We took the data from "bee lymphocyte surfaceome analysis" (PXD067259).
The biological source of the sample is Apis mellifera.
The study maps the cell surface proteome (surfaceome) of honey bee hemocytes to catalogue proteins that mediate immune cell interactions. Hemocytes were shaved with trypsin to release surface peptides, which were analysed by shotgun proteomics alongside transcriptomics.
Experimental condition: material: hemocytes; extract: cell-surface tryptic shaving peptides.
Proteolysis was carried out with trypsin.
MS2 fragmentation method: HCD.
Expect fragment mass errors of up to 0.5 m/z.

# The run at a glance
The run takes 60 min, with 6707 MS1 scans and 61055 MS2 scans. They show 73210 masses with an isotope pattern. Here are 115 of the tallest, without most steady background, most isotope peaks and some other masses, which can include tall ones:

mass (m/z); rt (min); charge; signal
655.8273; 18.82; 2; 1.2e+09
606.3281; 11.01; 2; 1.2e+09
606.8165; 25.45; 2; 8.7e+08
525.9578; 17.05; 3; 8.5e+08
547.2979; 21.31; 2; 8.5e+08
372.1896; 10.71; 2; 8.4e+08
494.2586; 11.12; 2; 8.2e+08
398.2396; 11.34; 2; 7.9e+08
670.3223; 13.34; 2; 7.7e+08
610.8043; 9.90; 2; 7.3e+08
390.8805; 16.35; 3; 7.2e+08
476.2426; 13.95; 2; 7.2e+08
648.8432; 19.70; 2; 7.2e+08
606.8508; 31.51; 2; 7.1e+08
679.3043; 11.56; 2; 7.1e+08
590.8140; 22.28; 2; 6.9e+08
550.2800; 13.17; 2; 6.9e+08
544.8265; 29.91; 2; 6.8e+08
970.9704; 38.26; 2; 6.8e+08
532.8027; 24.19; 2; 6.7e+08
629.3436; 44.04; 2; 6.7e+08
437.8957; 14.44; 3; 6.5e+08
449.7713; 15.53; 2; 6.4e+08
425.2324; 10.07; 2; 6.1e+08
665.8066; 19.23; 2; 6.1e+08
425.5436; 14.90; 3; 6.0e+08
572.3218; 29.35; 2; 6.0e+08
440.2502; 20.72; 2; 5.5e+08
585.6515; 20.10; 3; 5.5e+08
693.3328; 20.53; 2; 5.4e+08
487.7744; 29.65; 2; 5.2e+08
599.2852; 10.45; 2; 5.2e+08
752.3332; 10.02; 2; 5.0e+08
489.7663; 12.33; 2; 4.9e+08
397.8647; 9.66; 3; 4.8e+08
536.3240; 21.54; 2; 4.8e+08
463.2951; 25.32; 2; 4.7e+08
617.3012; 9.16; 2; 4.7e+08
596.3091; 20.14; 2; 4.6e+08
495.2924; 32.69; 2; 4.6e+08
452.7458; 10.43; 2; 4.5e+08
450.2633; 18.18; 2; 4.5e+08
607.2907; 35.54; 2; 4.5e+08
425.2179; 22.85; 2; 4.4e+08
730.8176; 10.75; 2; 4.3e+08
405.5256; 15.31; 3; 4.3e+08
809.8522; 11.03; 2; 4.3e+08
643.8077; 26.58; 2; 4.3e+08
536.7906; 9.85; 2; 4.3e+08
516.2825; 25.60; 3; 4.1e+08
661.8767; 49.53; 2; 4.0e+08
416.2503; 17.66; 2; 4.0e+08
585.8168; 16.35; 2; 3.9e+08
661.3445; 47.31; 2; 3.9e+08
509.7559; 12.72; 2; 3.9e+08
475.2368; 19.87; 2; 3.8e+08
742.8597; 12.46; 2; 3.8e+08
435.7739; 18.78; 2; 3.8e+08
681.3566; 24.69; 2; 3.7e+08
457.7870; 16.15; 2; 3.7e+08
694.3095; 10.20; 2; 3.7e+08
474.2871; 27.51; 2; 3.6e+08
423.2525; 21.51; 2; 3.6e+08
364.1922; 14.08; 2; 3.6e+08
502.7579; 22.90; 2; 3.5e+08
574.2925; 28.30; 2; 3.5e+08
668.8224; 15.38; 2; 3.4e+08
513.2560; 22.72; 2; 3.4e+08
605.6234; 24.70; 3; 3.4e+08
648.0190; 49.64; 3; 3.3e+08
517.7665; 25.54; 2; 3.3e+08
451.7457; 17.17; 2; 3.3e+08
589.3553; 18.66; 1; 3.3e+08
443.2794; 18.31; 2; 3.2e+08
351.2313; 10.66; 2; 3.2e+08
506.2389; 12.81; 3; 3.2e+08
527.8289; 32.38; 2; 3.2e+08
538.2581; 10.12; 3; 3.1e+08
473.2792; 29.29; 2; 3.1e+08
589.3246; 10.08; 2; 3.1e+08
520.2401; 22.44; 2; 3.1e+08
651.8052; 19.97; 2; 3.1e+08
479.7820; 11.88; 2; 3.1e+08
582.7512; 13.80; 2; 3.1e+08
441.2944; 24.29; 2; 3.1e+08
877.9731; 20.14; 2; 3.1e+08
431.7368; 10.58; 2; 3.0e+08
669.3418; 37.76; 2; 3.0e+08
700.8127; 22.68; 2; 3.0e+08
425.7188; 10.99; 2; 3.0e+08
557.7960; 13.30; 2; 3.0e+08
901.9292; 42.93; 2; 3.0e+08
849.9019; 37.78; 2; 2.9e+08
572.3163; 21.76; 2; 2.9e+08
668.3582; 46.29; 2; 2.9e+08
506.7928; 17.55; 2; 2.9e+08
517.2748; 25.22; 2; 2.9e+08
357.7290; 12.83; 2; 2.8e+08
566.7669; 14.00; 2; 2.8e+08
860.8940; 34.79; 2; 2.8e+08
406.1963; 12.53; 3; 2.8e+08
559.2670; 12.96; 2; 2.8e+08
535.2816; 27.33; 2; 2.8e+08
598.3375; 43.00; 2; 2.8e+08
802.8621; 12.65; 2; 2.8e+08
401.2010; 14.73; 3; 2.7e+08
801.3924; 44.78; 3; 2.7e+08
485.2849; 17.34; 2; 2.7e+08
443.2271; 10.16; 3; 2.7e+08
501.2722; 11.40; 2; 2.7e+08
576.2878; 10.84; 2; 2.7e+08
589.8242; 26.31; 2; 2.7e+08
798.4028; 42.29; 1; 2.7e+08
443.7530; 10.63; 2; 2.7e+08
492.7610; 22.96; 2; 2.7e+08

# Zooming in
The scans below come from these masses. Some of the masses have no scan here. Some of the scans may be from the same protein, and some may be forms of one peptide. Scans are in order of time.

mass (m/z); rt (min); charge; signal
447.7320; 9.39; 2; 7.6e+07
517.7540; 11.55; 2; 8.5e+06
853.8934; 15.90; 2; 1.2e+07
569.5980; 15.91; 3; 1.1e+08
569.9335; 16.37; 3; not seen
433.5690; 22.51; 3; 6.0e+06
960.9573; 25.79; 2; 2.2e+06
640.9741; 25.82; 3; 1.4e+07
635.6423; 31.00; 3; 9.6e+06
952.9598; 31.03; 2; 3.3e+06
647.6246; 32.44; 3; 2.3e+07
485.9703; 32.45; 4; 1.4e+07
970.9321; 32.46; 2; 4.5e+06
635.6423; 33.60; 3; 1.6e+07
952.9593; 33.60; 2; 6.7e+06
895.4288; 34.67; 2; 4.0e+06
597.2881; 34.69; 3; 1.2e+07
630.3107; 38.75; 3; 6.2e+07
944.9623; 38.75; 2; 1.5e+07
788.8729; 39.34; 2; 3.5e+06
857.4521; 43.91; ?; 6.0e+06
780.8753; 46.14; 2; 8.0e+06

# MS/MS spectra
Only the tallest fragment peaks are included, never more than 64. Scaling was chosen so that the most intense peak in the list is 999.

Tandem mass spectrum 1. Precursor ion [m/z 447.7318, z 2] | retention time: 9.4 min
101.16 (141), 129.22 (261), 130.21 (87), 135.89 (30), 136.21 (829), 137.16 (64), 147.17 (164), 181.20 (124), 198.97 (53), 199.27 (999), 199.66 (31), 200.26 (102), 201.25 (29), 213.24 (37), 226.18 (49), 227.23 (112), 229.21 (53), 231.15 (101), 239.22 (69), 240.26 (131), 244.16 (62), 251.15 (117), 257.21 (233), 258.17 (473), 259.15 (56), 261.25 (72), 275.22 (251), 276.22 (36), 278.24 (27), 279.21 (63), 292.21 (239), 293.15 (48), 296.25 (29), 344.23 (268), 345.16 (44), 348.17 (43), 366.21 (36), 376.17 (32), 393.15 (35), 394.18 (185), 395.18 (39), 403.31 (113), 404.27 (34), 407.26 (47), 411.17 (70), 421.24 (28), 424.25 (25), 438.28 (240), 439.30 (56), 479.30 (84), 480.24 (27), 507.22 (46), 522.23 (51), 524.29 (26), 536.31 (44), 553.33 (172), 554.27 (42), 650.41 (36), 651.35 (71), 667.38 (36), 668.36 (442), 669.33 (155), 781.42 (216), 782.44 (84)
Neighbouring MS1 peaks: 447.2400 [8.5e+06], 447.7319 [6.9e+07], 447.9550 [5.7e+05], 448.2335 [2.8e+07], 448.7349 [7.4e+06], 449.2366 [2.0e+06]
Matches:
- IIDDYQK: 98%
Source protein: Larval-specific very high density lipoprotein precursor (726182, A0A7M6UWP8)
Fragment matches:
y1 147.17
y2 275.22
y3 438.28
y4 553.33
y5 668.36
y6 781.42
b2 227.23
y1-H2O 129.22
y2-H2O 257.21
y2-NH3 258.17
y3-NH3 421.24
y4-NH3 536.31
y5-H2O 650.41
y5-NH3 651.35
a2 199.27
Imm-Y 136.21
y4 isotope 554.27
y5 isotope 669.33
y6 isotope 782.44

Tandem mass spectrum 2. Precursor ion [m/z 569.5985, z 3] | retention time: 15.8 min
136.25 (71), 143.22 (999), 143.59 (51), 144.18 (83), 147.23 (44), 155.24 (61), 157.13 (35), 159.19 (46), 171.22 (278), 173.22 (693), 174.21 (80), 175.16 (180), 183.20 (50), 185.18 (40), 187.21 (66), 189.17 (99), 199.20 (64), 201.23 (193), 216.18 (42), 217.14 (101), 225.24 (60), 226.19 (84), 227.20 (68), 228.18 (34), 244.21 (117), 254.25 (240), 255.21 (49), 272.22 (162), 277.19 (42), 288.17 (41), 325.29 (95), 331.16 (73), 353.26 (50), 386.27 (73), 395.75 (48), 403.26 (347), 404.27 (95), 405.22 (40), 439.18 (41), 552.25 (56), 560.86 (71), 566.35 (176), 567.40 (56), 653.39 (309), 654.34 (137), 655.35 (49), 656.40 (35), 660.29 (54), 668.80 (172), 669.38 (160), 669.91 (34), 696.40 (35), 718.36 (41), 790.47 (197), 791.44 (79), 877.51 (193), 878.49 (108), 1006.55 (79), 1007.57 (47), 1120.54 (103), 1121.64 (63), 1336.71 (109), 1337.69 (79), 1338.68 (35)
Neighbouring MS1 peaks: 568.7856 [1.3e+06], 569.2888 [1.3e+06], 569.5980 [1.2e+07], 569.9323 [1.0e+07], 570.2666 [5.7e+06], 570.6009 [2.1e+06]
Matches:
- GITVSENESHSYPMR: 99%
Source protein: Larval-specific very high density lipoprotein precursor (726182, A0A7M6UWP8)
Fragment matches:
y1 175.16
y3 403.26
y4 566.35
y5 653.39
y6 790.47
y6++ 395.75
y7 877.51
y7++ 439.18
y8 1006.55
y9 1120.54
y9++ 560.86
y11 1336.71
y11++ 668.80
y12++ 718.36
b2 171.22
b3 272.22
y1-H2O 157.13
y2-H2O 288.17
y3-NH3 386.27
b3-H2O 254.25
b4-H2O 353.26
a2 143.22
a3 244.21
Imm-Y 136.25
y3 isotope 404.27
y4 isotope 567.40
y5 isotope 654.34
y6 isotope 791.44
y7 isotope 878.49
y8 isotope 1007.57
y9 isotope 1121.64
y11 isotope 1337.69

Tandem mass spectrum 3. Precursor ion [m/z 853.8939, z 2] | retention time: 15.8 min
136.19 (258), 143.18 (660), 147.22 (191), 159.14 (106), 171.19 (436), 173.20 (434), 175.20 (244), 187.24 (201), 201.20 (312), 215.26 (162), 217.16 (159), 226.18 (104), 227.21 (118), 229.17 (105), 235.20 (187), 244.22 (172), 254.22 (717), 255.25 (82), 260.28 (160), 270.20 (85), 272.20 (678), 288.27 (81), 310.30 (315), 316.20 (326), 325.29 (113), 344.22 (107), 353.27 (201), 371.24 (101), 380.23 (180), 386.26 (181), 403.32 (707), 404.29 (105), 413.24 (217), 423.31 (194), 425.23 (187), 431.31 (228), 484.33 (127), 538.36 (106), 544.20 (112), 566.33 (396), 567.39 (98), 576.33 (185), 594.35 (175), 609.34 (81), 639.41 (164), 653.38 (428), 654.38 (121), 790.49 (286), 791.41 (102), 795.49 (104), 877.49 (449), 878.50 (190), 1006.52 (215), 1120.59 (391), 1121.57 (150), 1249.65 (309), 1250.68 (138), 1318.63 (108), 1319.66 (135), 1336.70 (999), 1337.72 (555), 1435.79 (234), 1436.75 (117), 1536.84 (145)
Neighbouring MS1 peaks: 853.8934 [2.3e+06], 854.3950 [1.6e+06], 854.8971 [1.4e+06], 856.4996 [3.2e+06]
Same neutral mass as scan 2, at another charge and at about the same time. The peaks in common include scan 2's y3, y4, y5, y6, y7, y8, y9 and y11.
Matches:
- GITVSENESHSYPMR: 99%
Source protein: Larval-specific very high density lipoprotein precursor (726182, A0A7M6UWP8)
Fragment matches:
y1 175.20
y3 403.32
y4 566.33
y5 653.38
y6 790.49
y7 877.49
y8 1006.52
y9 1120.59
y10 1249.65
y11 1336.70
y12 1435.79
y13 1536.84
b2 171.19
b3 272.20
b4 371.24
y2-H2O 288.27
y3-NH3 386.26
y11-H2O 1318.63
y11-NH3 1319.66
b3-H2O 254.22
b4-H2O 353.27
a2 143.18
a3 244.22
Imm-Y 136.19
y3 isotope 404.29
y4 isotope 567.39
y5 isotope 654.38
y6 isotope 791.41
y7 isotope 878.50
y9 isotope 1121.57
y10 isotope 1250.68
y11 isotope 1337.72
y12 isotope 1436.75

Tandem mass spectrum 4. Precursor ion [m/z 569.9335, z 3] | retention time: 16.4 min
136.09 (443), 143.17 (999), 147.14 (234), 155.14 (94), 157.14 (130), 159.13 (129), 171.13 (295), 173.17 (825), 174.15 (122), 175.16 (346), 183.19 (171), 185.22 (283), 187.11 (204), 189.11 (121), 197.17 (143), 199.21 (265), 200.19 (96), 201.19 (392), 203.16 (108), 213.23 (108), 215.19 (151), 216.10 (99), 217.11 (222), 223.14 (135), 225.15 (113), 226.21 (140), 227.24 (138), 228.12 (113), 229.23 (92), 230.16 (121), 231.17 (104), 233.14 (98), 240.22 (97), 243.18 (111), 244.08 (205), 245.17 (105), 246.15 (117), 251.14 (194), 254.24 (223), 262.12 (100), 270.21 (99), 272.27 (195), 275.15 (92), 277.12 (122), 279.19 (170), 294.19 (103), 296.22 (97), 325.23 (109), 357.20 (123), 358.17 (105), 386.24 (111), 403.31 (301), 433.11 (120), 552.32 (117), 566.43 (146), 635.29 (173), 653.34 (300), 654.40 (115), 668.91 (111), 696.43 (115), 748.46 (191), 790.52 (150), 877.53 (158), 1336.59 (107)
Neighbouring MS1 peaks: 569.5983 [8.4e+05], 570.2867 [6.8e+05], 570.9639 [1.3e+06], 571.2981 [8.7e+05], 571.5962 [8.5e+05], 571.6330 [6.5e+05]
Matches:
- GITVSENESHSYPMR selected as M+1: 99%
Source protein: Larval-specific very high density lipoprotein precursor (726182, A0A7M6UWP8)
Fragment matches:
y1 175.16
y3 403.31
y4 566.43
y5 653.34
y6 790.52
y7 877.53
y11 1336.59
y11++ 668.91
b2 171.13
b3 272.27
y1-H2O 157.14
y3-NH3 386.24
b3-H2O 254.24
a2 143.17
Imm-Y 136.09
y5 isotope 654.40

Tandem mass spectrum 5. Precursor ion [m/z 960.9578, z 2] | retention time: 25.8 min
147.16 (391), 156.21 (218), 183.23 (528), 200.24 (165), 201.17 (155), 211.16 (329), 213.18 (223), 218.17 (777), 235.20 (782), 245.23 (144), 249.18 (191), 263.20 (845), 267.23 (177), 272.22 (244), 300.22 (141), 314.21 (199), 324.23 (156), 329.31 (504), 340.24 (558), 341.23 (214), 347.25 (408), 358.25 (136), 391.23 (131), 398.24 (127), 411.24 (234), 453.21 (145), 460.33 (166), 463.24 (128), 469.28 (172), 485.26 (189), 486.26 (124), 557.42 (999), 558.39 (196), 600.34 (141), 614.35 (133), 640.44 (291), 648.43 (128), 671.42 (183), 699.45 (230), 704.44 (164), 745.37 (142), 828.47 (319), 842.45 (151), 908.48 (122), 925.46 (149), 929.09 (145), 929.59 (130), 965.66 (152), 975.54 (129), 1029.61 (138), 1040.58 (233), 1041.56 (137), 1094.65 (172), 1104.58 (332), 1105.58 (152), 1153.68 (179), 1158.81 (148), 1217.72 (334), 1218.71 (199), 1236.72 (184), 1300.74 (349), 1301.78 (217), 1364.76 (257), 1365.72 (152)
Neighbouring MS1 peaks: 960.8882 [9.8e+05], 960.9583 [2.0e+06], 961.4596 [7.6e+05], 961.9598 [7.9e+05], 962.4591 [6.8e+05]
Matches:
- VYIGEHEM(+15.99)EIM(+15.99)PLEAK: 99%
Source protein: Larval-specific very high density lipoprotein precursor (726182, A0A7M6UWP8)
Fragment matches:
y1 147.16
y2 218.17
y3 347.25
y4 460.33
y5 557.42
y6 704.44
b2 263.20
b6 699.45
b7 828.47
b8 975.54
b9 1104.58
b10 1217.72
b11 1364.76
y2-H2O 200.24
y8-NH3 929.59
b2-H2O 245.23
b3-H2O 358.25
a2 235.20
a6 671.42
y5 isotope 558.39
b9 isotope 1105.58
b10 isotope 1218.71
b11 isotope 1365.72

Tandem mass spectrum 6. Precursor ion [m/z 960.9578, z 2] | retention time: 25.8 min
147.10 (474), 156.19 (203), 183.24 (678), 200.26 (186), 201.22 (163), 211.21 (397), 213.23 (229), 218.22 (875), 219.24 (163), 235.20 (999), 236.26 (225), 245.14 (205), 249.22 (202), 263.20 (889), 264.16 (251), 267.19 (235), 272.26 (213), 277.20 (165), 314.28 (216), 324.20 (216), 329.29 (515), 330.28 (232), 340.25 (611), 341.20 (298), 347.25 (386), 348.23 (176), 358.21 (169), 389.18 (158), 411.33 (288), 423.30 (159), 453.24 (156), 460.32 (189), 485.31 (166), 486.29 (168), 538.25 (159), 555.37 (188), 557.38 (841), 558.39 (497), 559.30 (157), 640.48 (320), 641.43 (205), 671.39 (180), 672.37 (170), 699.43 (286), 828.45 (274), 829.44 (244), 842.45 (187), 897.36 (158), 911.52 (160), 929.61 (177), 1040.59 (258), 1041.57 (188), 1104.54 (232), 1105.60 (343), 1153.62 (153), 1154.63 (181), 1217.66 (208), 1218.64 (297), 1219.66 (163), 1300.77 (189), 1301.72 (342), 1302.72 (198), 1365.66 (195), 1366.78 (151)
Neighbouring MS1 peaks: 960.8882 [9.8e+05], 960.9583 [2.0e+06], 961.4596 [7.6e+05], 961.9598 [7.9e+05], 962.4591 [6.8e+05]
Same precursor as scan 5 and at about the same time. Shared peaks include scan 5's b7, b9, b10, y1, y2, y3, y4 and y5.
Matches:
- VYIGEHEM(+15.99)EIM(+15.99)PLEAK: 99%
Source protein: Larval-specific very high density lipoprotein precursor (726182, A0A7M6UWP8)
Fragment matches:
y1 147.10
y2 218.22
y3 347.25
y4 460.32
y5 557.38
y15++ 911.52
b2 263.20
b6 699.43
b7 828.45
b9 1104.54
b10 1217.66
y2-H2O 200.26
b2-H2O 245.14
b3-H2O 358.21
a2 235.20
a6 671.39

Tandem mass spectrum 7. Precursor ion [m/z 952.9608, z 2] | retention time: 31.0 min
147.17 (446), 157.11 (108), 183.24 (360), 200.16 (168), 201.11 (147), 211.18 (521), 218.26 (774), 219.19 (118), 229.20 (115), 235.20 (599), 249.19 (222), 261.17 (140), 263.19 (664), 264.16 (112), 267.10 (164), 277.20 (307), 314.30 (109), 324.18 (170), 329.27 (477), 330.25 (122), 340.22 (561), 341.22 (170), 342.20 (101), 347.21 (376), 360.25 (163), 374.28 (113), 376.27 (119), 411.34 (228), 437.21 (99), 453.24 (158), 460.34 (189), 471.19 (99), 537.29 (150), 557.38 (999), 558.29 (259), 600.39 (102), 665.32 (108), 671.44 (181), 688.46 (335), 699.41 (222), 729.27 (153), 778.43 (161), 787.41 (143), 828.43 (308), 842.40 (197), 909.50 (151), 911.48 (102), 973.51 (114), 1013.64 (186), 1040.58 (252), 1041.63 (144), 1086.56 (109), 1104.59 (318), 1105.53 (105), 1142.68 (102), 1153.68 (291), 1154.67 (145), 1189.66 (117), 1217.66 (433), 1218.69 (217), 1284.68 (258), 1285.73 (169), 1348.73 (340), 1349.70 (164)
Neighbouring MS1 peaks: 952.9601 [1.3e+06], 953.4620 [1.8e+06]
Compared with scan 5, the neutral mass is about 15.99 Da lighter. Recurring here: that scan's b7, b9, b10, y1, y2, y3, y4 and y5. Moved by the same mass: scan 5's b11 to 1348.73, y6 to 688.46.
Matches:
- VYIGEHEM(+15.99)EIMPLEAK: 99%
Source protein: Larval-specific very high density lipoprotein precursor (726182, A0A7M6UWP8)
Fragment matches:
y1 147.17
y2 218.26
y3 347.21
y4 460.34
y5 557.38
y6 688.46
b2 263.19
b3 376.27
b6 699.41
b7 828.43
b9 1104.59
b10 1217.66
b11 1348.73
y2-H2O 200.16
y3-H2O 329.27
b9-H2O 1086.56
a2 235.20
a6 or y6-NH3 671.44
y5 isotope 558.29
b9 isotope 1105.53
b10 isotope 1218.69
b11 isotope 1349.70

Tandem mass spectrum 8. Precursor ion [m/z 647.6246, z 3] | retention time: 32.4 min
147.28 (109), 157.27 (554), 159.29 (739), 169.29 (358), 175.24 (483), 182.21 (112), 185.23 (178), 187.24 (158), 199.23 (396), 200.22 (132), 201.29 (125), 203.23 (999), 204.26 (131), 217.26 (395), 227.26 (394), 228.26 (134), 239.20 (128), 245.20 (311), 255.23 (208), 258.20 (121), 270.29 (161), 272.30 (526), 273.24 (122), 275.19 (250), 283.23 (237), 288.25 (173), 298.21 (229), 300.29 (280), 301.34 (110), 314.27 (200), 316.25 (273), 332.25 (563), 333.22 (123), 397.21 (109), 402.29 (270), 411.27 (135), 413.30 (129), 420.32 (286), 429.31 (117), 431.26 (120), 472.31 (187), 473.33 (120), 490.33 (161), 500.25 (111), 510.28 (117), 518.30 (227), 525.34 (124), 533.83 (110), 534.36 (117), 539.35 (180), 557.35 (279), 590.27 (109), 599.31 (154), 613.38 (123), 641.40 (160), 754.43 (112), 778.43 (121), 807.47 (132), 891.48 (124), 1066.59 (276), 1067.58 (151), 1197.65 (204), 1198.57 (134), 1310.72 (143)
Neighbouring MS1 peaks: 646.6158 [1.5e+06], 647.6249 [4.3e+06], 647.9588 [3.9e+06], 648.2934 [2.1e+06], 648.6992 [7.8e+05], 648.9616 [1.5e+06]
Matches:
- SDEWILMSGDHIHHTY: 99%
Source protein: Larval-specific very high density lipoprotein precursor (726182, A0A7M6UWP8)
Fragment matches:
y1 182.21
y2 283.23
y3 420.32
y4 557.35
y6 807.47
y9 1066.59
y9++ 533.83
y10 1197.65
y10++ 599.31
y11 1310.72
b2 203.23
b3 332.25
b4 518.30
b9++ 510.28
y3-H2O 402.29
y4-H2O 539.35
b2-H2O 185.23
b3-H2O 314.27
b4-H2O 500.25
b5-H2O 613.38
a2 175.24
y8++ or a4 490.33
Imm-W 159.29
y9 isotope 1067.58
y10 isotope 1198.57

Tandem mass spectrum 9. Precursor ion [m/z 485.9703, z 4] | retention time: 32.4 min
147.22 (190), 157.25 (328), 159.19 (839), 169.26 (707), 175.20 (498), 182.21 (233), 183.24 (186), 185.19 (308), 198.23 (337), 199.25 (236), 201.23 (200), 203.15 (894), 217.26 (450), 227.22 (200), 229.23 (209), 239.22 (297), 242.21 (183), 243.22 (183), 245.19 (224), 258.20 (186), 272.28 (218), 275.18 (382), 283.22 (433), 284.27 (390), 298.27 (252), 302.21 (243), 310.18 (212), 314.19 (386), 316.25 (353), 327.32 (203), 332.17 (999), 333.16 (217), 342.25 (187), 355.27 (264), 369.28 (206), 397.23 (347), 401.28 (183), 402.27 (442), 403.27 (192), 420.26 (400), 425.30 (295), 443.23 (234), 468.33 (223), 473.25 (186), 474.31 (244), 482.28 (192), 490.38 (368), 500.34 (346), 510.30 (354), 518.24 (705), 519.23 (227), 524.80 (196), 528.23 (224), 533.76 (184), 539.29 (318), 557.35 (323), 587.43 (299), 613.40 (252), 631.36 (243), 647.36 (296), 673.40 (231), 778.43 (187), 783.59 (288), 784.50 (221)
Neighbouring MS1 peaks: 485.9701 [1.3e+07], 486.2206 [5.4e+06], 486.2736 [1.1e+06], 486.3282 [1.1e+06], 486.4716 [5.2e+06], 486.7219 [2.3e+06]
The same neutral mass as scan 8, in a different charge state and at about the same time. The peaks in common include scan 8's b3, b4, b9++, y1, y2, y3, y4 and y9++.
Matches:
- SDEWILMSGDHIHHTY: 99%
Source protein: Larval-specific very high density lipoprotein precursor (726182, A0A7M6UWP8)
Fragment matches:
y1 182.21
y2 283.22
y3 420.26
y4 557.35
y8++ 490.38
y9++ 533.76
b2 203.15
b3 332.17
b4 518.24
b5 631.36
b9++ 510.30
b3-H2O 314.19
a2 175.20
Imm-W 159.19
b4 isotope 519.23

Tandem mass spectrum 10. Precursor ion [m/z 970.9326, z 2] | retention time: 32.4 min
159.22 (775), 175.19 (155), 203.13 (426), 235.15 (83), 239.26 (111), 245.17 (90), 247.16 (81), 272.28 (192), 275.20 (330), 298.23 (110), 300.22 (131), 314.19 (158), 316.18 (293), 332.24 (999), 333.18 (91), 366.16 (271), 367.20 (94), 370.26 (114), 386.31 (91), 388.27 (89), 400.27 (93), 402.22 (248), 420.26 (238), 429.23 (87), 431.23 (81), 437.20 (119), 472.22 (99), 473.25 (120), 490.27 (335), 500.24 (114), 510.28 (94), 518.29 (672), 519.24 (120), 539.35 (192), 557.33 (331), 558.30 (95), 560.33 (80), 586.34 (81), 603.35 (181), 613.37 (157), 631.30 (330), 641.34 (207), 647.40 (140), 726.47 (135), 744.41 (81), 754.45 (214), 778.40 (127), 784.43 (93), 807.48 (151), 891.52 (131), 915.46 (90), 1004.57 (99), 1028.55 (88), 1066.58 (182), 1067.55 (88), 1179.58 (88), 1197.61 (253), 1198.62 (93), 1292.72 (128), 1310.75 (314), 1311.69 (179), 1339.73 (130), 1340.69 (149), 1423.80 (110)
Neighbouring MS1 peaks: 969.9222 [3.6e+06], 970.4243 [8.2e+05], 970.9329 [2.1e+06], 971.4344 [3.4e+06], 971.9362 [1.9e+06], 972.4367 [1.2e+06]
Same neutral mass as scan 8, at another charge and at about the same time. Shared peaks include that scan's b3, b4, y3, y4, y6, y9, y10 and y11.
Matches:
- SDEWILMSGDHIHHTY: 99%
Source protein: Larval-specific very high density lipoprotein precursor (726182, A0A7M6UWP8)
Fragment matches:
y3 420.26
y4 557.33
y6 807.48
y9 1066.58
y10 1197.61
y11 1310.75
y12 1423.80
b2 203.13
b3 332.24
b4 518.29
b5 631.30
b6 744.41
y3-H2O 402.22
y4-H2O 539.35
y10-H2O 1179.58
y11-H2O 1292.72
b3-H2O 314.19
b4-H2O 500.24
b5-H2O 613.37
b6-H2O 726.47
a2 175.19
a5 603.35
y8++ or a4 490.27
Imm-W 159.22
b4 isotope 519.24
y4 isotope 558.30
y9 isotope 1067.55
y10 isotope 1198.62
y11 isotope 1311.69

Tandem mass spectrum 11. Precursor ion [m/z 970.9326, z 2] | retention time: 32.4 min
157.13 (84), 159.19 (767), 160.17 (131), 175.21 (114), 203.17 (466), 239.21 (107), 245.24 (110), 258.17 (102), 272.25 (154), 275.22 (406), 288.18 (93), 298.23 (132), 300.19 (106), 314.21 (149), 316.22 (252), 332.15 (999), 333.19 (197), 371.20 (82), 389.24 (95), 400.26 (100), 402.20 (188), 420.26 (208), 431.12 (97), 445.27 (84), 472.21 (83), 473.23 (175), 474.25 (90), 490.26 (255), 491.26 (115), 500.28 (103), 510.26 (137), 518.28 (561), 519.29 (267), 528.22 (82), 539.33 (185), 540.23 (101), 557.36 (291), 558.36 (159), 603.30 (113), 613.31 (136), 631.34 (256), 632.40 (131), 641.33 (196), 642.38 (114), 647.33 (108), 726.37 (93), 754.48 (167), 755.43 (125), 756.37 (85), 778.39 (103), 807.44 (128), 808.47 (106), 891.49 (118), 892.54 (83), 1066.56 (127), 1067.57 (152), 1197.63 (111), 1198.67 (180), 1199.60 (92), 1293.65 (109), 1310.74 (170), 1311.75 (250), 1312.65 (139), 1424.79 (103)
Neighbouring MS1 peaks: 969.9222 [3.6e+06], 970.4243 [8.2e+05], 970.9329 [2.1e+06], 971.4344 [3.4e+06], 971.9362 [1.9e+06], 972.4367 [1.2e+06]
The same precursor as scan 10 and at about the same time. Recurring here: scan 10's b4, b5, y3, y4, y6, y9, y10 and y11.
Matches:
- SDEWILMSGDHIHHTY: 99%
Source protein: Larval-specific very high density lipoprotein precursor (726182, A0A7M6UWP8)
Fragment matches:
y3 420.26
y4 557.36
y6 807.44
y9 1066.56
y10 1197.63
y11 1310.74
b2 203.17
b3 332.15
b4 518.28
b5 631.34
y4-H2O 539.33
b3-H2O 314.21
b4-H2O 500.28
b5-H2O 613.31
b6-H2O 726.37
a2 175.21
a5 603.30
a4 or y8++ 490.26
Imm-W 159.19
b5 isotope 632.40

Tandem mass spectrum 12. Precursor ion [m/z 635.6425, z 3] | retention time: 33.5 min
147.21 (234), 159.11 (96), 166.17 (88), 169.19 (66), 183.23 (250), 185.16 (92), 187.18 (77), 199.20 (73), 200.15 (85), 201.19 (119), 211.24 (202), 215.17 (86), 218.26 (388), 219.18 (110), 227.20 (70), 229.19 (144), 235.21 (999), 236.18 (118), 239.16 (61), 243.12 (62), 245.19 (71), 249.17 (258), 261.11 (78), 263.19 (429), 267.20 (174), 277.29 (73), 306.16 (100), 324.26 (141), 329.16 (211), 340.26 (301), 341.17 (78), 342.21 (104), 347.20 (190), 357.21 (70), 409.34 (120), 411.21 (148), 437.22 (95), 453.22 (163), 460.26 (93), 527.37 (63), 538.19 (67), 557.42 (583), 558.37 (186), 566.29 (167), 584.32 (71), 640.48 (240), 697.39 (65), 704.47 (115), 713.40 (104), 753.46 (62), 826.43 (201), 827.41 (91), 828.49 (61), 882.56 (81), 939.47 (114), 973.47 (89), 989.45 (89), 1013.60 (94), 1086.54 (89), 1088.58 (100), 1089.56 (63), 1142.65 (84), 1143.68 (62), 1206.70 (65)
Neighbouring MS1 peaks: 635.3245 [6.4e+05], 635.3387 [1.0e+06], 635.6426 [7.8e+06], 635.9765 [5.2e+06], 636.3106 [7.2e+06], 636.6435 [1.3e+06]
Same neutral mass as scan 7, in a different charge state, but 3 min later. A modification may sit on another residue here, which would move the fragments between the two sites. The peaks in common include that scan's b2, b7, y1, y2, y3, y4 and y5.
Matches:
- VYIGEHEMEIM(+15.99)PLEAK: 98%
Source protein: Larval-specific very high density lipoprotein precursor (726182, A0A7M6UWP8)
Fragment matches:
y1 147.21
y2 218.26
y3 347.20
y4 460.26
y5 557.42
y6 704.47
y7++ 409.34
y10 1206.70
b2 263.19
b7 828.49
b9 1088.58
y2-H2O 200.15
y2-NH3 201.19
y3-H2O 329.16
b2-H2O 245.19
a2 235.21
y5 isotope 558.37
b9 isotope 1089.56

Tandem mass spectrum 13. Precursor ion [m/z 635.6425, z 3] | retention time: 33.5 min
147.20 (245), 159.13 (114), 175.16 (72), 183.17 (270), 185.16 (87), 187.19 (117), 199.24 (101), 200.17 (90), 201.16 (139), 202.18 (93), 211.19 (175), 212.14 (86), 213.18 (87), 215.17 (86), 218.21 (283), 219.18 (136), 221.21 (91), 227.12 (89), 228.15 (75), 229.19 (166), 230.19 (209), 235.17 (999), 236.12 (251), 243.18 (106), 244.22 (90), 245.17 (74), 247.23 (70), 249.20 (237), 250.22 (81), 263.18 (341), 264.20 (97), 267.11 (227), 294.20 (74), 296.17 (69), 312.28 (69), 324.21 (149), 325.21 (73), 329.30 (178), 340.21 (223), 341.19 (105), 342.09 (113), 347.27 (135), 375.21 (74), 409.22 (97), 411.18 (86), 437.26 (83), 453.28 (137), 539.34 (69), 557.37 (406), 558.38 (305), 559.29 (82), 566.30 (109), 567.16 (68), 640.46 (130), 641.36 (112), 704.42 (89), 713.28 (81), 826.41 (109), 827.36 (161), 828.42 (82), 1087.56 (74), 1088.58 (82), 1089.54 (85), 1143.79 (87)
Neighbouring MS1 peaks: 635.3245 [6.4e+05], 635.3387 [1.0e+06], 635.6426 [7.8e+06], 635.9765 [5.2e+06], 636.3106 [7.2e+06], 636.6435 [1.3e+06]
The same precursor as scan 12 and at about the same time. The peaks in common include that scan's b2, b9, y1, y2, y3, y5 and y6.
Matches:
- VYIGEHEMEIM(+15.99)PLEAK: 98%
Source protein: Larval-specific very high density lipoprotein precursor (726182, A0A7M6UWP8)
Fragment matches:
y1 147.20
y2 218.21
y3 347.27
y5 557.37
y6 704.42
b2 263.18
b9 1088.58
y2-NH3 201.16
a2 235.17

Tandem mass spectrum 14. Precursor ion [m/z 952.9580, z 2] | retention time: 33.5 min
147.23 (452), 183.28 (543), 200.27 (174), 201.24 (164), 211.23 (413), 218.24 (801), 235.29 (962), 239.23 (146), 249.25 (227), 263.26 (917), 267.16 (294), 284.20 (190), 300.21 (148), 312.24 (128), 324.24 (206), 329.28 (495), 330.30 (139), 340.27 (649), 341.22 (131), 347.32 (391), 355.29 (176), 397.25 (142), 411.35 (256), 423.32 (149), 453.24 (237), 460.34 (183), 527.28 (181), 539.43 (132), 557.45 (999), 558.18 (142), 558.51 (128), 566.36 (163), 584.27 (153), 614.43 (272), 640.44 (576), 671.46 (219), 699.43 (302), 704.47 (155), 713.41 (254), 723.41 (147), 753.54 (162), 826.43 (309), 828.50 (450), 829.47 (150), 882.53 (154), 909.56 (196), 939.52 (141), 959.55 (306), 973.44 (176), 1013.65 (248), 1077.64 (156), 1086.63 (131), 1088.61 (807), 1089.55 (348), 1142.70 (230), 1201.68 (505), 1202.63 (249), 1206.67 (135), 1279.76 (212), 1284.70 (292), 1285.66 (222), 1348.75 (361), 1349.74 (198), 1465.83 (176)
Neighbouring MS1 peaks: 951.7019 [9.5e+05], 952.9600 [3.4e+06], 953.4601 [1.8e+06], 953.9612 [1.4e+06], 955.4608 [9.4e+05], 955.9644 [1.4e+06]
The same neutral mass as scan 12, in a different charge state and at about the same time. Shared peaks include scan 12's b9, y1, y2, y3, y4, y5, y6 and y10.
Matches:
- VYIGEHEMEIM(+15.99)PLEAK: 98%
Source protein: Larval-specific very high density lipoprotein precursor (726182, A0A7M6UWP8)
Fragment matches:
y1 147.23
y2 218.24
y3 347.32
y4 460.34
y5 557.45
y6 704.47
y9 1077.64
y10 1206.67
b2 263.26
b6 699.43
b7 828.50
b8 959.55
b9 1088.61
b10 1201.68
b11 1348.75
b12++ 723.41
y2-H2O 200.27
y3-H2O 329.28
a2 235.29
a6 671.46
y5-H2O or y9++ 539.43
b7 isotope 829.47
b9 isotope 1089.55
b10 isotope 1202.63
b11 isotope 1349.74

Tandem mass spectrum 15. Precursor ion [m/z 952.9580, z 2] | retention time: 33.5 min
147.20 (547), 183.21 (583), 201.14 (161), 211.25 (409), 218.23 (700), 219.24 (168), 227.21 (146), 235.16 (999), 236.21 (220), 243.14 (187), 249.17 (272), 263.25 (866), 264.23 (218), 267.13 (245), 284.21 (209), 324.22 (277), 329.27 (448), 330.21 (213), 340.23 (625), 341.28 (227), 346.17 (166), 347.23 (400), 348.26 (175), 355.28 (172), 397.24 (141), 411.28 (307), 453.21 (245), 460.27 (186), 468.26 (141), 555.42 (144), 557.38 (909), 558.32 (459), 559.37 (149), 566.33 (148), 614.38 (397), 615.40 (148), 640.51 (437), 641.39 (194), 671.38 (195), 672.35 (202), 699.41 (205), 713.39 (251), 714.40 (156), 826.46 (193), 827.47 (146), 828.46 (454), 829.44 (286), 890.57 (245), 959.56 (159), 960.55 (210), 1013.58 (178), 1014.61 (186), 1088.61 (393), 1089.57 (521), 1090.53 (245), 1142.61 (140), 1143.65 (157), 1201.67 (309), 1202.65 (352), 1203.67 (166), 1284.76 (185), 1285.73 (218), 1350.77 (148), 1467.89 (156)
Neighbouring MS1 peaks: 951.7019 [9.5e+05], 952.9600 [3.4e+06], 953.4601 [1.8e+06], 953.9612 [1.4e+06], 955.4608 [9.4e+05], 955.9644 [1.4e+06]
Same precursor as scan 14 and at about the same time. The peaks in common include that scan's b8, b9, b10, y1, y2, y3, y4 and y5.
Matches:
- VYIGEHEMEIM(+15.99)PLEAK: 95%
Source protein: Larval-specific very high density lipoprotein precursor (726182, A0A7M6UWP8)
Fragment matches:
y1 147.20
y2 218.23
y3 347.23
y4 460.27
y5 557.38
y11++ 672.35
b2 263.25
b6 699.41
b7 828.46
b8 959.56
b9 1088.61
b10 1201.67
y2-NH3 201.14
y3-H2O 329.27
a2 235.16
a6 671.38
b7 isotope 829.44

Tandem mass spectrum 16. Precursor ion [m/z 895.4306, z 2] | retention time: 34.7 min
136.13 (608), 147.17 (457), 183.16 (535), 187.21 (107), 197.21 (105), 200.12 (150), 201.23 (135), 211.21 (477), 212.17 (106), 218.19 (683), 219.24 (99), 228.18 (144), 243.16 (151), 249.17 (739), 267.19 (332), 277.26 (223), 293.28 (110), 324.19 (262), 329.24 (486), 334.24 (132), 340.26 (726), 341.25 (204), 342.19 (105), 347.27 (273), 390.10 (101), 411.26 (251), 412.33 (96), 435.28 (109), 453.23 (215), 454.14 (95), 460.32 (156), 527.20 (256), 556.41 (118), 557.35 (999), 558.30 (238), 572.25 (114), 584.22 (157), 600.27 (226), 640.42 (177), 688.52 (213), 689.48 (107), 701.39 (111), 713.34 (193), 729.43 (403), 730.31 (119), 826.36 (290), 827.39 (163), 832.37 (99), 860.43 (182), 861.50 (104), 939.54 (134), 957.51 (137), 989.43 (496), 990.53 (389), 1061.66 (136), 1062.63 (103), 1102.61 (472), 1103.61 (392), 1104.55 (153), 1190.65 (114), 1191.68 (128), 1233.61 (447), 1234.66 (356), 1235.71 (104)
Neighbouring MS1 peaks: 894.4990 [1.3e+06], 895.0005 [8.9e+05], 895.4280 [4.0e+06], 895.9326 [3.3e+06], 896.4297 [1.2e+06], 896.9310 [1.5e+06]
Compared with scan 14, the neutral mass is about 115.05 Da lighter. The peaks in common include scan 14's y1, y2, y3, y4 and y5. Shifted by that mass: that scan's b11 to 1233.61 (b10 here).
Matches:
- YIGEHEMEIMPLEAK: 99%
Source protein: Larval-specific very high density lipoprotein precursor (726182, A0A7M6UWP8)
Fragment matches:
y1 147.17
y2 218.19
y3 347.27
y4 460.32
y5 557.35
y6 688.52
y9 1061.66
y10 1190.65
b2 277.26
b3 334.24
b5 600.27
b6 729.43
b7 860.43
b8 989.43
b9 1102.61
b10 1233.61
y2-H2O 200.12
y3-H2O 329.24
a2 249.17
a4 435.28
a5 572.25
a6 701.39
y5 isotope 558.30
y6 isotope 689.48
b6 isotope 730.31
b7 isotope 861.50
b8 isotope 990.53
y9 isotope 1062.63
b9 isotope 1103.61
b10 isotope 1234.66

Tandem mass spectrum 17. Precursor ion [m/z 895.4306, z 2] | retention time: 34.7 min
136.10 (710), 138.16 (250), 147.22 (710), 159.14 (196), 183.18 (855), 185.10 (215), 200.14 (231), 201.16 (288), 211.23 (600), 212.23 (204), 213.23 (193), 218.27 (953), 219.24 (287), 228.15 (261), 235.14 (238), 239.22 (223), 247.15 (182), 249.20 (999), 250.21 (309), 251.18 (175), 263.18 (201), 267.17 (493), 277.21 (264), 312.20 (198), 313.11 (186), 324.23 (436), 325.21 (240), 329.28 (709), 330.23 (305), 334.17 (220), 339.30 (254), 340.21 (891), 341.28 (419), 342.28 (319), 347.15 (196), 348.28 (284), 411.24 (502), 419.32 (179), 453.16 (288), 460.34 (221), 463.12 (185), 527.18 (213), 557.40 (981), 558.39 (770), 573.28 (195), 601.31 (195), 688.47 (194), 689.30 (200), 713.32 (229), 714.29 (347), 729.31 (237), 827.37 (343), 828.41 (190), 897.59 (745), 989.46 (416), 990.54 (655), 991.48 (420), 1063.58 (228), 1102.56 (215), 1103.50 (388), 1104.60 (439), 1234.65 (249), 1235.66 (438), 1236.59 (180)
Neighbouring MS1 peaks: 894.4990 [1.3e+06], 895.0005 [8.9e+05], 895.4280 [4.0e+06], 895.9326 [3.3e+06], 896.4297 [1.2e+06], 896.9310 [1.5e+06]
The same precursor as scan 16 and at about the same time. Recurring here: that scan's b8, b9, y1, y2, y3, y4, y5 and y6.
Matches:
- YIGEHEMEIMPLEAK: 99%
Source protein: Larval-specific very high density lipoprotein precursor (726182, A0A7M6UWP8)
Fragment matches:
y1 147.22
y2 218.27
y3 347.15
y4 460.34
y5 557.40
y6 688.47
b2 277.21
b3 334.17
b4 463.12
b6 729.31
b8 989.46
b9 1102.56
y2-H2O 200.14
y2-NH3 201.16
a2 249.20

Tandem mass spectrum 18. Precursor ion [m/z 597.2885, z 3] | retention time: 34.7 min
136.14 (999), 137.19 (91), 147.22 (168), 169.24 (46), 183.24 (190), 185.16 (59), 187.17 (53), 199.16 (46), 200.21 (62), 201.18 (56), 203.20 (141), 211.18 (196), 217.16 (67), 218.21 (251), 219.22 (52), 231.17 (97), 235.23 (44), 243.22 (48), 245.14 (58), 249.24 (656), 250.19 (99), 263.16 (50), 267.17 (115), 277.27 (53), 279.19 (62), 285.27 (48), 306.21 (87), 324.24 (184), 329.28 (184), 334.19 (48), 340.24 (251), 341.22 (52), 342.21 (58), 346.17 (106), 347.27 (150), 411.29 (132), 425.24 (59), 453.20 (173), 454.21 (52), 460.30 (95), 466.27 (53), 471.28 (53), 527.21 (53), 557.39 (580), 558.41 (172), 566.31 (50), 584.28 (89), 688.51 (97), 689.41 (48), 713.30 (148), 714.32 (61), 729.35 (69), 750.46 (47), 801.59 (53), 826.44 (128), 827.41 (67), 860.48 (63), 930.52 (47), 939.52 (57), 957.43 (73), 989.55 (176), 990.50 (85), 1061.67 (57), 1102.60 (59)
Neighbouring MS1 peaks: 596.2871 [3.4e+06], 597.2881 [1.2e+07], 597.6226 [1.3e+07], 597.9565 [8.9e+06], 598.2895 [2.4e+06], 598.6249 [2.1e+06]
Same neutral mass as scan 16, at another charge and at about the same time. Recurring here: that scan's b9, y1, y2, y3, y4, y5, y6 and y9.
Matches:
- YIGEHEMEIMPLEAK: 99%
Source protein: Larval-specific very high density lipoprotein precursor (726182, A0A7M6UWP8)
Fragment matches:
y1 147.22
y2 218.21
y3 347.27
y4 460.30
y5 557.39
y5++ 279.19
y6 688.51
y7 801.59
y8 930.52
y9 1061.67
b2 277.27
b3 334.19
b6 729.35
b7 860.48
b8 989.55
b9 1102.60
y2-H2O 200.21
y3-H2O 329.28
b12-H2O++ 713.30
a2 249.24
a3 306.21
Imm-Y 136.14
y5 isotope 558.41
y6 isotope 689.41
b8 isotope 990.50

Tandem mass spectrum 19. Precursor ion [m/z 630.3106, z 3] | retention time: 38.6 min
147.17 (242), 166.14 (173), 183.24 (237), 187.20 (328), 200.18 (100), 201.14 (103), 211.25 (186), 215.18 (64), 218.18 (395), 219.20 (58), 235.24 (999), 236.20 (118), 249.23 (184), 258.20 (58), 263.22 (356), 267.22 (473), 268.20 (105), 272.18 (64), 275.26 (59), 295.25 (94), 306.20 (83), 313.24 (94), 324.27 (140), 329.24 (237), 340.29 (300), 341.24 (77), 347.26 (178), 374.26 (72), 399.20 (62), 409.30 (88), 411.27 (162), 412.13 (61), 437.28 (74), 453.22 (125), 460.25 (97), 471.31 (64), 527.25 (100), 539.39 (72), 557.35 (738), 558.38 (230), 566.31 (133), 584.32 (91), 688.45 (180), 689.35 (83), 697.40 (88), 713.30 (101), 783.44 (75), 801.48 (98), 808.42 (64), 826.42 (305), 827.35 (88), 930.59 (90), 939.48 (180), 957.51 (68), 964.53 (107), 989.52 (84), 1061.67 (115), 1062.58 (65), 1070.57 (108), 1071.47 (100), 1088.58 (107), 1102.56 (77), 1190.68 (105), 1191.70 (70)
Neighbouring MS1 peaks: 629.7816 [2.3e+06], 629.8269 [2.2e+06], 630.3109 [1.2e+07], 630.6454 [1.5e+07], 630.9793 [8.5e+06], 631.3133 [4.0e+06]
Compared with scan 14, this peptide measures about 15.99 Da lighter. Shared peaks include scan 14's b2, b9, y1, y2, y3, y4 and y5. Moved by the same mass: scan 14's y6 to 688.45, y9 to 1061.67, y10 to 1190.68.
Matches:
- VYIGEHEMEIMPLEAK: 99%
Source protein: Larval-specific very high density lipoprotein precursor (726182, A0A7M6UWP8)
Fragment matches:
y1 147.17
y2 218.18
y3 347.26
y4 460.25
y5 557.35
y6 688.45
y7 801.48
y8 930.59
y9 1061.67
y10 1190.68
b2 263.22
b9 1088.58
y2-H2O 200.18
y2-NH3 201.14
y3-H2O 329.24
y5-H2O 539.39
y7-H2O 783.44
b8-H2O++ 471.31
b9-H2O 1070.57
a2 235.24
y5 isotope 558.38
y6 isotope 689.35
y9 isotope 1062.58
y10 isotope 1191.70

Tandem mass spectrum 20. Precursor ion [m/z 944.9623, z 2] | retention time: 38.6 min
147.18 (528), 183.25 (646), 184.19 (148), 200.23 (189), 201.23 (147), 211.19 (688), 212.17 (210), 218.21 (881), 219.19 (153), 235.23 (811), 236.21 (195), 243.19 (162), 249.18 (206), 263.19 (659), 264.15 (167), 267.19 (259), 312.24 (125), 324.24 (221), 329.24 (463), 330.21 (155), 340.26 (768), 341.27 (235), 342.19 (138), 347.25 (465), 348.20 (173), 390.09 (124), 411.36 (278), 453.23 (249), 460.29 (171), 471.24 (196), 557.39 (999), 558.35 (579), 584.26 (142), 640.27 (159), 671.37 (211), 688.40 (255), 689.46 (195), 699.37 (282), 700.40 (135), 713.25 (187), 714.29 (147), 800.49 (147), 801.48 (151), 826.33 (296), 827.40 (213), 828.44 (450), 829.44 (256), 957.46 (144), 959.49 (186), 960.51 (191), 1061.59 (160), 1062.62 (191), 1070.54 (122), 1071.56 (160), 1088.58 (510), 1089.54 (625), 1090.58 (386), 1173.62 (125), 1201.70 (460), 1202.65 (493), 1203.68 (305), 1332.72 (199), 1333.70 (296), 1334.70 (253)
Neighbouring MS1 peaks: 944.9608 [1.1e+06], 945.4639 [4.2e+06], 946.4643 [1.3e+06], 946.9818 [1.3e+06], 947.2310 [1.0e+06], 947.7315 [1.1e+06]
Same neutral mass as scan 19, at another charge and at about the same time. The peaks in common include scan 19's y1, y2, y3, y4, y5, y6, y7 and y9.
Matches:
- VYIGEHEMEIMPLEAK: 99%
Source protein: Larval-specific very high density lipoprotein precursor (726182, A0A7M6UWP8)
Fragment matches:
y1 147.18
y2 218.21
y3 347.25
y4 460.29
y5 557.39
y6 688.40
y7 801.48
y9 1061.59
b2 263.19
b6 699.37
b7 828.44
b8 959.49
b9 1088.58
b10 1201.70
b11 1332.72
y2-H2O 200.23
y3-H2O 329.24
b9-H2O 1070.54
a2 235.23
a7 800.49
a6 or y6-NH3 671.37
y10-NH3 or a10 1173.62
b6 isotope 700.40
b7 isotope 829.44

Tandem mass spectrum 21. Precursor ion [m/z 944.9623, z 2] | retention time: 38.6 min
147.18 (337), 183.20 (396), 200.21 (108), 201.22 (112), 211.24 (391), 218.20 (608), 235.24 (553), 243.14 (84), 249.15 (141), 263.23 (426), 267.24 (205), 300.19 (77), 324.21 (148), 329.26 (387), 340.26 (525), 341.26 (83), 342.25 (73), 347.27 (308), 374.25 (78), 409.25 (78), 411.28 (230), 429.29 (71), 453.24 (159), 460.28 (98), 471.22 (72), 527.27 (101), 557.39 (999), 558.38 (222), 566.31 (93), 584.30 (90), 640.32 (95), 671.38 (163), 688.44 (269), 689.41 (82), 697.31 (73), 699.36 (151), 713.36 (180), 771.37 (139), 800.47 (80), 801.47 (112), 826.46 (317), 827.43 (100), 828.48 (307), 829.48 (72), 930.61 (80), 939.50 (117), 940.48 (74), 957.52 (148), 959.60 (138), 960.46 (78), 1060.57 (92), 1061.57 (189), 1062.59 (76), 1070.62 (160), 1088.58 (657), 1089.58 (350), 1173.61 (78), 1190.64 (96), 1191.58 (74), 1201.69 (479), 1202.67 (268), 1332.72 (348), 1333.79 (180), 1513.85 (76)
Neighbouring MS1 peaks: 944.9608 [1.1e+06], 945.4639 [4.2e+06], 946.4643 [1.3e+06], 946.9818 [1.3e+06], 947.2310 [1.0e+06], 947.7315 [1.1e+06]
The same precursor as scan 20 and at about the same time. Recurring here: scan 20's y1, y2, y3, y4, y5, y6, y7 and y9.
Matches:
- VYIGEHEMEIMPLEAK: 99%
Source protein: Larval-specific very high density lipoprotein precursor (726182, A0A7M6UWP8)
Fragment matches:
y1 147.18
y2 218.20
y3 347.27
y4 460.28
y5 557.39
y6 688.44
y7 801.47
y8 930.61
y9 1061.57
y10 1190.64
y13 1513.85
b2 263.23
b6 699.36
b7 828.48
b8 959.60
b9 1088.58
b10 1201.69
b11 1332.72
y2-H2O 200.21
y2-NH3 201.22
y3-H2O 329.26
b9-H2O 1070.62
a2 235.24
a7 800.47
a9 1060.57
a6 or y6-NH3 671.38
y5 isotope 558.38
y6 isotope 689.41
b7 isotope 829.48
b8 isotope 960.46
y9 isotope 1062.59
b9 isotope 1089.58
y10 isotope 1191.58
b10 isotope 1202.67
b11 isotope 1333.79

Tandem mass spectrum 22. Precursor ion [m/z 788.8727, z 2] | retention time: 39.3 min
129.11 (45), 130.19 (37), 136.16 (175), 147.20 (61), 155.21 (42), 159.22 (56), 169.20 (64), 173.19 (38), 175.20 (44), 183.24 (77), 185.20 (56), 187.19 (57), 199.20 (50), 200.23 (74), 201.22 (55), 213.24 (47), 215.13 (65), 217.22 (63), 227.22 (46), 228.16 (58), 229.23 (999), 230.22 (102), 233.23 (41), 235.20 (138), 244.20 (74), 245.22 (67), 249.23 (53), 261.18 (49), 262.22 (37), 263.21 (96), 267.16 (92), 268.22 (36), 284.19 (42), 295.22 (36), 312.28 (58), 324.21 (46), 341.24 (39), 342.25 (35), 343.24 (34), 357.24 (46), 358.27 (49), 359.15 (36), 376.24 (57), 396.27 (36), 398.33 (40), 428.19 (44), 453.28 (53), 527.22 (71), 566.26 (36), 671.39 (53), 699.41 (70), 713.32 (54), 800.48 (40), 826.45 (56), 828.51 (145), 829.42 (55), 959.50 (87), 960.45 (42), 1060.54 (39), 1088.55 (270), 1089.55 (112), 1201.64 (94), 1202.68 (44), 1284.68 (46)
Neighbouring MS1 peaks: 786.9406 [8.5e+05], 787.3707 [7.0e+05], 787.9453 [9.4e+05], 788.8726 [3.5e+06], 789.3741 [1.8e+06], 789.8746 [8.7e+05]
Against scan 14, this peptide measures about 328.17 Da lighter. The peaks in common include that scan's b2, b6, b7, b8 and b9. Shifted by that mass: that scan's y5 to 229.23 (y2 here).
Matches:
- VYIGEHEMEIM(+15.99)PL: 98%
Source protein: Larval-specific very high density lipoprotein precursor (726182, A0A7M6UWP8)
Fragment matches:
y2 229.23
b2 263.21
b6 699.41
b7 828.51
b8 959.50
b9 1088.55
a2 235.20
a6 671.39
a7 800.48
a9 1060.54
y10 or b10 1201.64
Imm-Y 136.16
b7 isotope 829.42
b8 isotope 960.45
b9 isotope 1089.55

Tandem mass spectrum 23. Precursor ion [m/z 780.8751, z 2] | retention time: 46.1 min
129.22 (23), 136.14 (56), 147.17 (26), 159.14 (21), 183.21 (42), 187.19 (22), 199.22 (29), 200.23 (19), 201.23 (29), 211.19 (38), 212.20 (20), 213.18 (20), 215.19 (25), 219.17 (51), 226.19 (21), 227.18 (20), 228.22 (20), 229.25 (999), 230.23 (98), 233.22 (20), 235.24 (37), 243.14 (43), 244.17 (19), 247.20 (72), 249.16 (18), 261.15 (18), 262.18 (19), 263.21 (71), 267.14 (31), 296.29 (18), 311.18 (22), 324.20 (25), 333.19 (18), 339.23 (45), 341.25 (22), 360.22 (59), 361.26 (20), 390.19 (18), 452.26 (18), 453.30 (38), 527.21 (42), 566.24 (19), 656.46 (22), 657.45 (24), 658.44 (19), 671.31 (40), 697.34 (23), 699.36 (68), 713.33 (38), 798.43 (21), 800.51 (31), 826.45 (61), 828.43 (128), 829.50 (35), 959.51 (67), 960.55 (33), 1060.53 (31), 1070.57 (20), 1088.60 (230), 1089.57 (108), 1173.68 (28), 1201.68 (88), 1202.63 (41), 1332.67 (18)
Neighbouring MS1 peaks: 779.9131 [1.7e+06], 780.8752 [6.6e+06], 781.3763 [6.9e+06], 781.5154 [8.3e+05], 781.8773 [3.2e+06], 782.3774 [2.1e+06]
Compared with scan 22, this peptide measures about 16.00 Da lighter. Recurring here: scan 22's b2, b6, b7, b8, b9 and y2.
Matches:
- VYIGEHEMEIMPL: 99%
Source protein: Larval-specific very high density lipoprotein precursor (726182, A0A7M6UWP8)
Fragment matches:
y2 229.25
y3 360.22
b2 263.21
b6 699.36
b7 828.43
b8 959.51
b9 1088.60
b10 1201.68
b11 1332.67
y2-H2O 211.19
b9-H2O 1070.57
a2 235.24
a7 800.51
a9 1060.53
a10 1173.68
Imm-Y 136.14
y3 isotope 361.26
b7 isotope 829.50
b8 isotope 960.55
b9 isotope 1089.57
b10 isotope 1202.63

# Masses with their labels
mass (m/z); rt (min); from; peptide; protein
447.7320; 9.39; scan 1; IIDDYQK; Larval-specific very high density lipoprotein precursor (A0A7M6UWP8)
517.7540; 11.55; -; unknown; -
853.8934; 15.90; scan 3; GITVSENESHSYPMR; Larval-specific very high density lipoprotein precursor (A0A7M6UWP8)
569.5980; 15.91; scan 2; GITVSENESHSYPMR; Larval-specific very high density lipoprotein precursor (A0A7M6UWP8)
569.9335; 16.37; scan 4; GITVSENESHSYPMR selected as M+1; Larval-specific very high density lipoprotein precursor (A0A7M6UWP8)
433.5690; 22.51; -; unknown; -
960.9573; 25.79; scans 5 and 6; VYIGEHEM(+15.99)EIM(+15.99)PLEAK; Larval-specific very high density lipoprotein precursor (A0A7M6UWP8)
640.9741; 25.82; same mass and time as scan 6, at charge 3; VYIGEHEM(+15.99)EIM(+15.99)PLEAK; Larval-specific very high density lipoprotein precursor (A0A7M6UWP8)
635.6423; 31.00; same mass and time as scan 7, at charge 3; VYIGEHEM(+15.99)EIMPLEAK; Larval-specific very high density lipoprotein precursor (A0A7M6UWP8)
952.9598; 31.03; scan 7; VYIGEHEM(+15.99)EIMPLEAK; Larval-specific very high density lipoprotein precursor (A0A7M6UWP8)
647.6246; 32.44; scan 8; SDEWILMSGDHIHHTY; Larval-specific very high density lipoprotein precursor (A0A7M6UWP8)
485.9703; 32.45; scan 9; SDEWILMSGDHIHHTY; Larval-specific very high density lipoprotein precursor (A0A7M6UWP8)
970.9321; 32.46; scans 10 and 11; SDEWILMSGDHIHHTY; Larval-specific very high density lipoprotein precursor (A0A7M6UWP8)
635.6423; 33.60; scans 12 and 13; VYIGEHEMEIM(+15.99)PLEAK; Larval-specific very high density lipoprotein precursor (A0A7M6UWP8)
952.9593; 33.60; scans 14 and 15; VYIGEHEMEIM(+15.99)PLEAK; Larval-specific very high density lipoprotein precursor (A0A7M6UWP8)
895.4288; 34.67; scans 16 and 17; YIGEHEMEIMPLEAK; Larval-specific very high density lipoprotein precursor (A0A7M6UWP8)
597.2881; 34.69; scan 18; YIGEHEMEIMPLEAK; Larval-specific very high density lipoprotein precursor (A0A7M6UWP8)
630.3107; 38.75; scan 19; VYIGEHEMEIMPLEAK; Larval-specific very high density lipoprotein precursor (A0A7M6UWP8)
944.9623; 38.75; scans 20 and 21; VYIGEHEMEIMPLEAK; Larval-specific very high density lipoprotein precursor (A0A7M6UWP8)
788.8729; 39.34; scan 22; VYIGEHEMEIM(+15.99)PL; Larval-specific very high density lipoprotein precursor (A0A7M6UWP8)
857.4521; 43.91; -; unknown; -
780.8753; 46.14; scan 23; VYIGEHEMEIMPL; Larval-specific very high density lipoprotein precursor (A0A7M6UWP8)

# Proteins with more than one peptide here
- Scans 1, 2, 3, 4, 5, 6, 7, 8, 9, 10, 11, 12, 13, 14, 15, 16, 17, 18, 19, 20, 21, 22 and 23: 6 peptides of Larval-specific very high density lipoprotein precursor (726182, A0A7M6UWP8). These scans cover residues 1369-1384, 1400-1415 and 1424-1445 of its 1507 residues.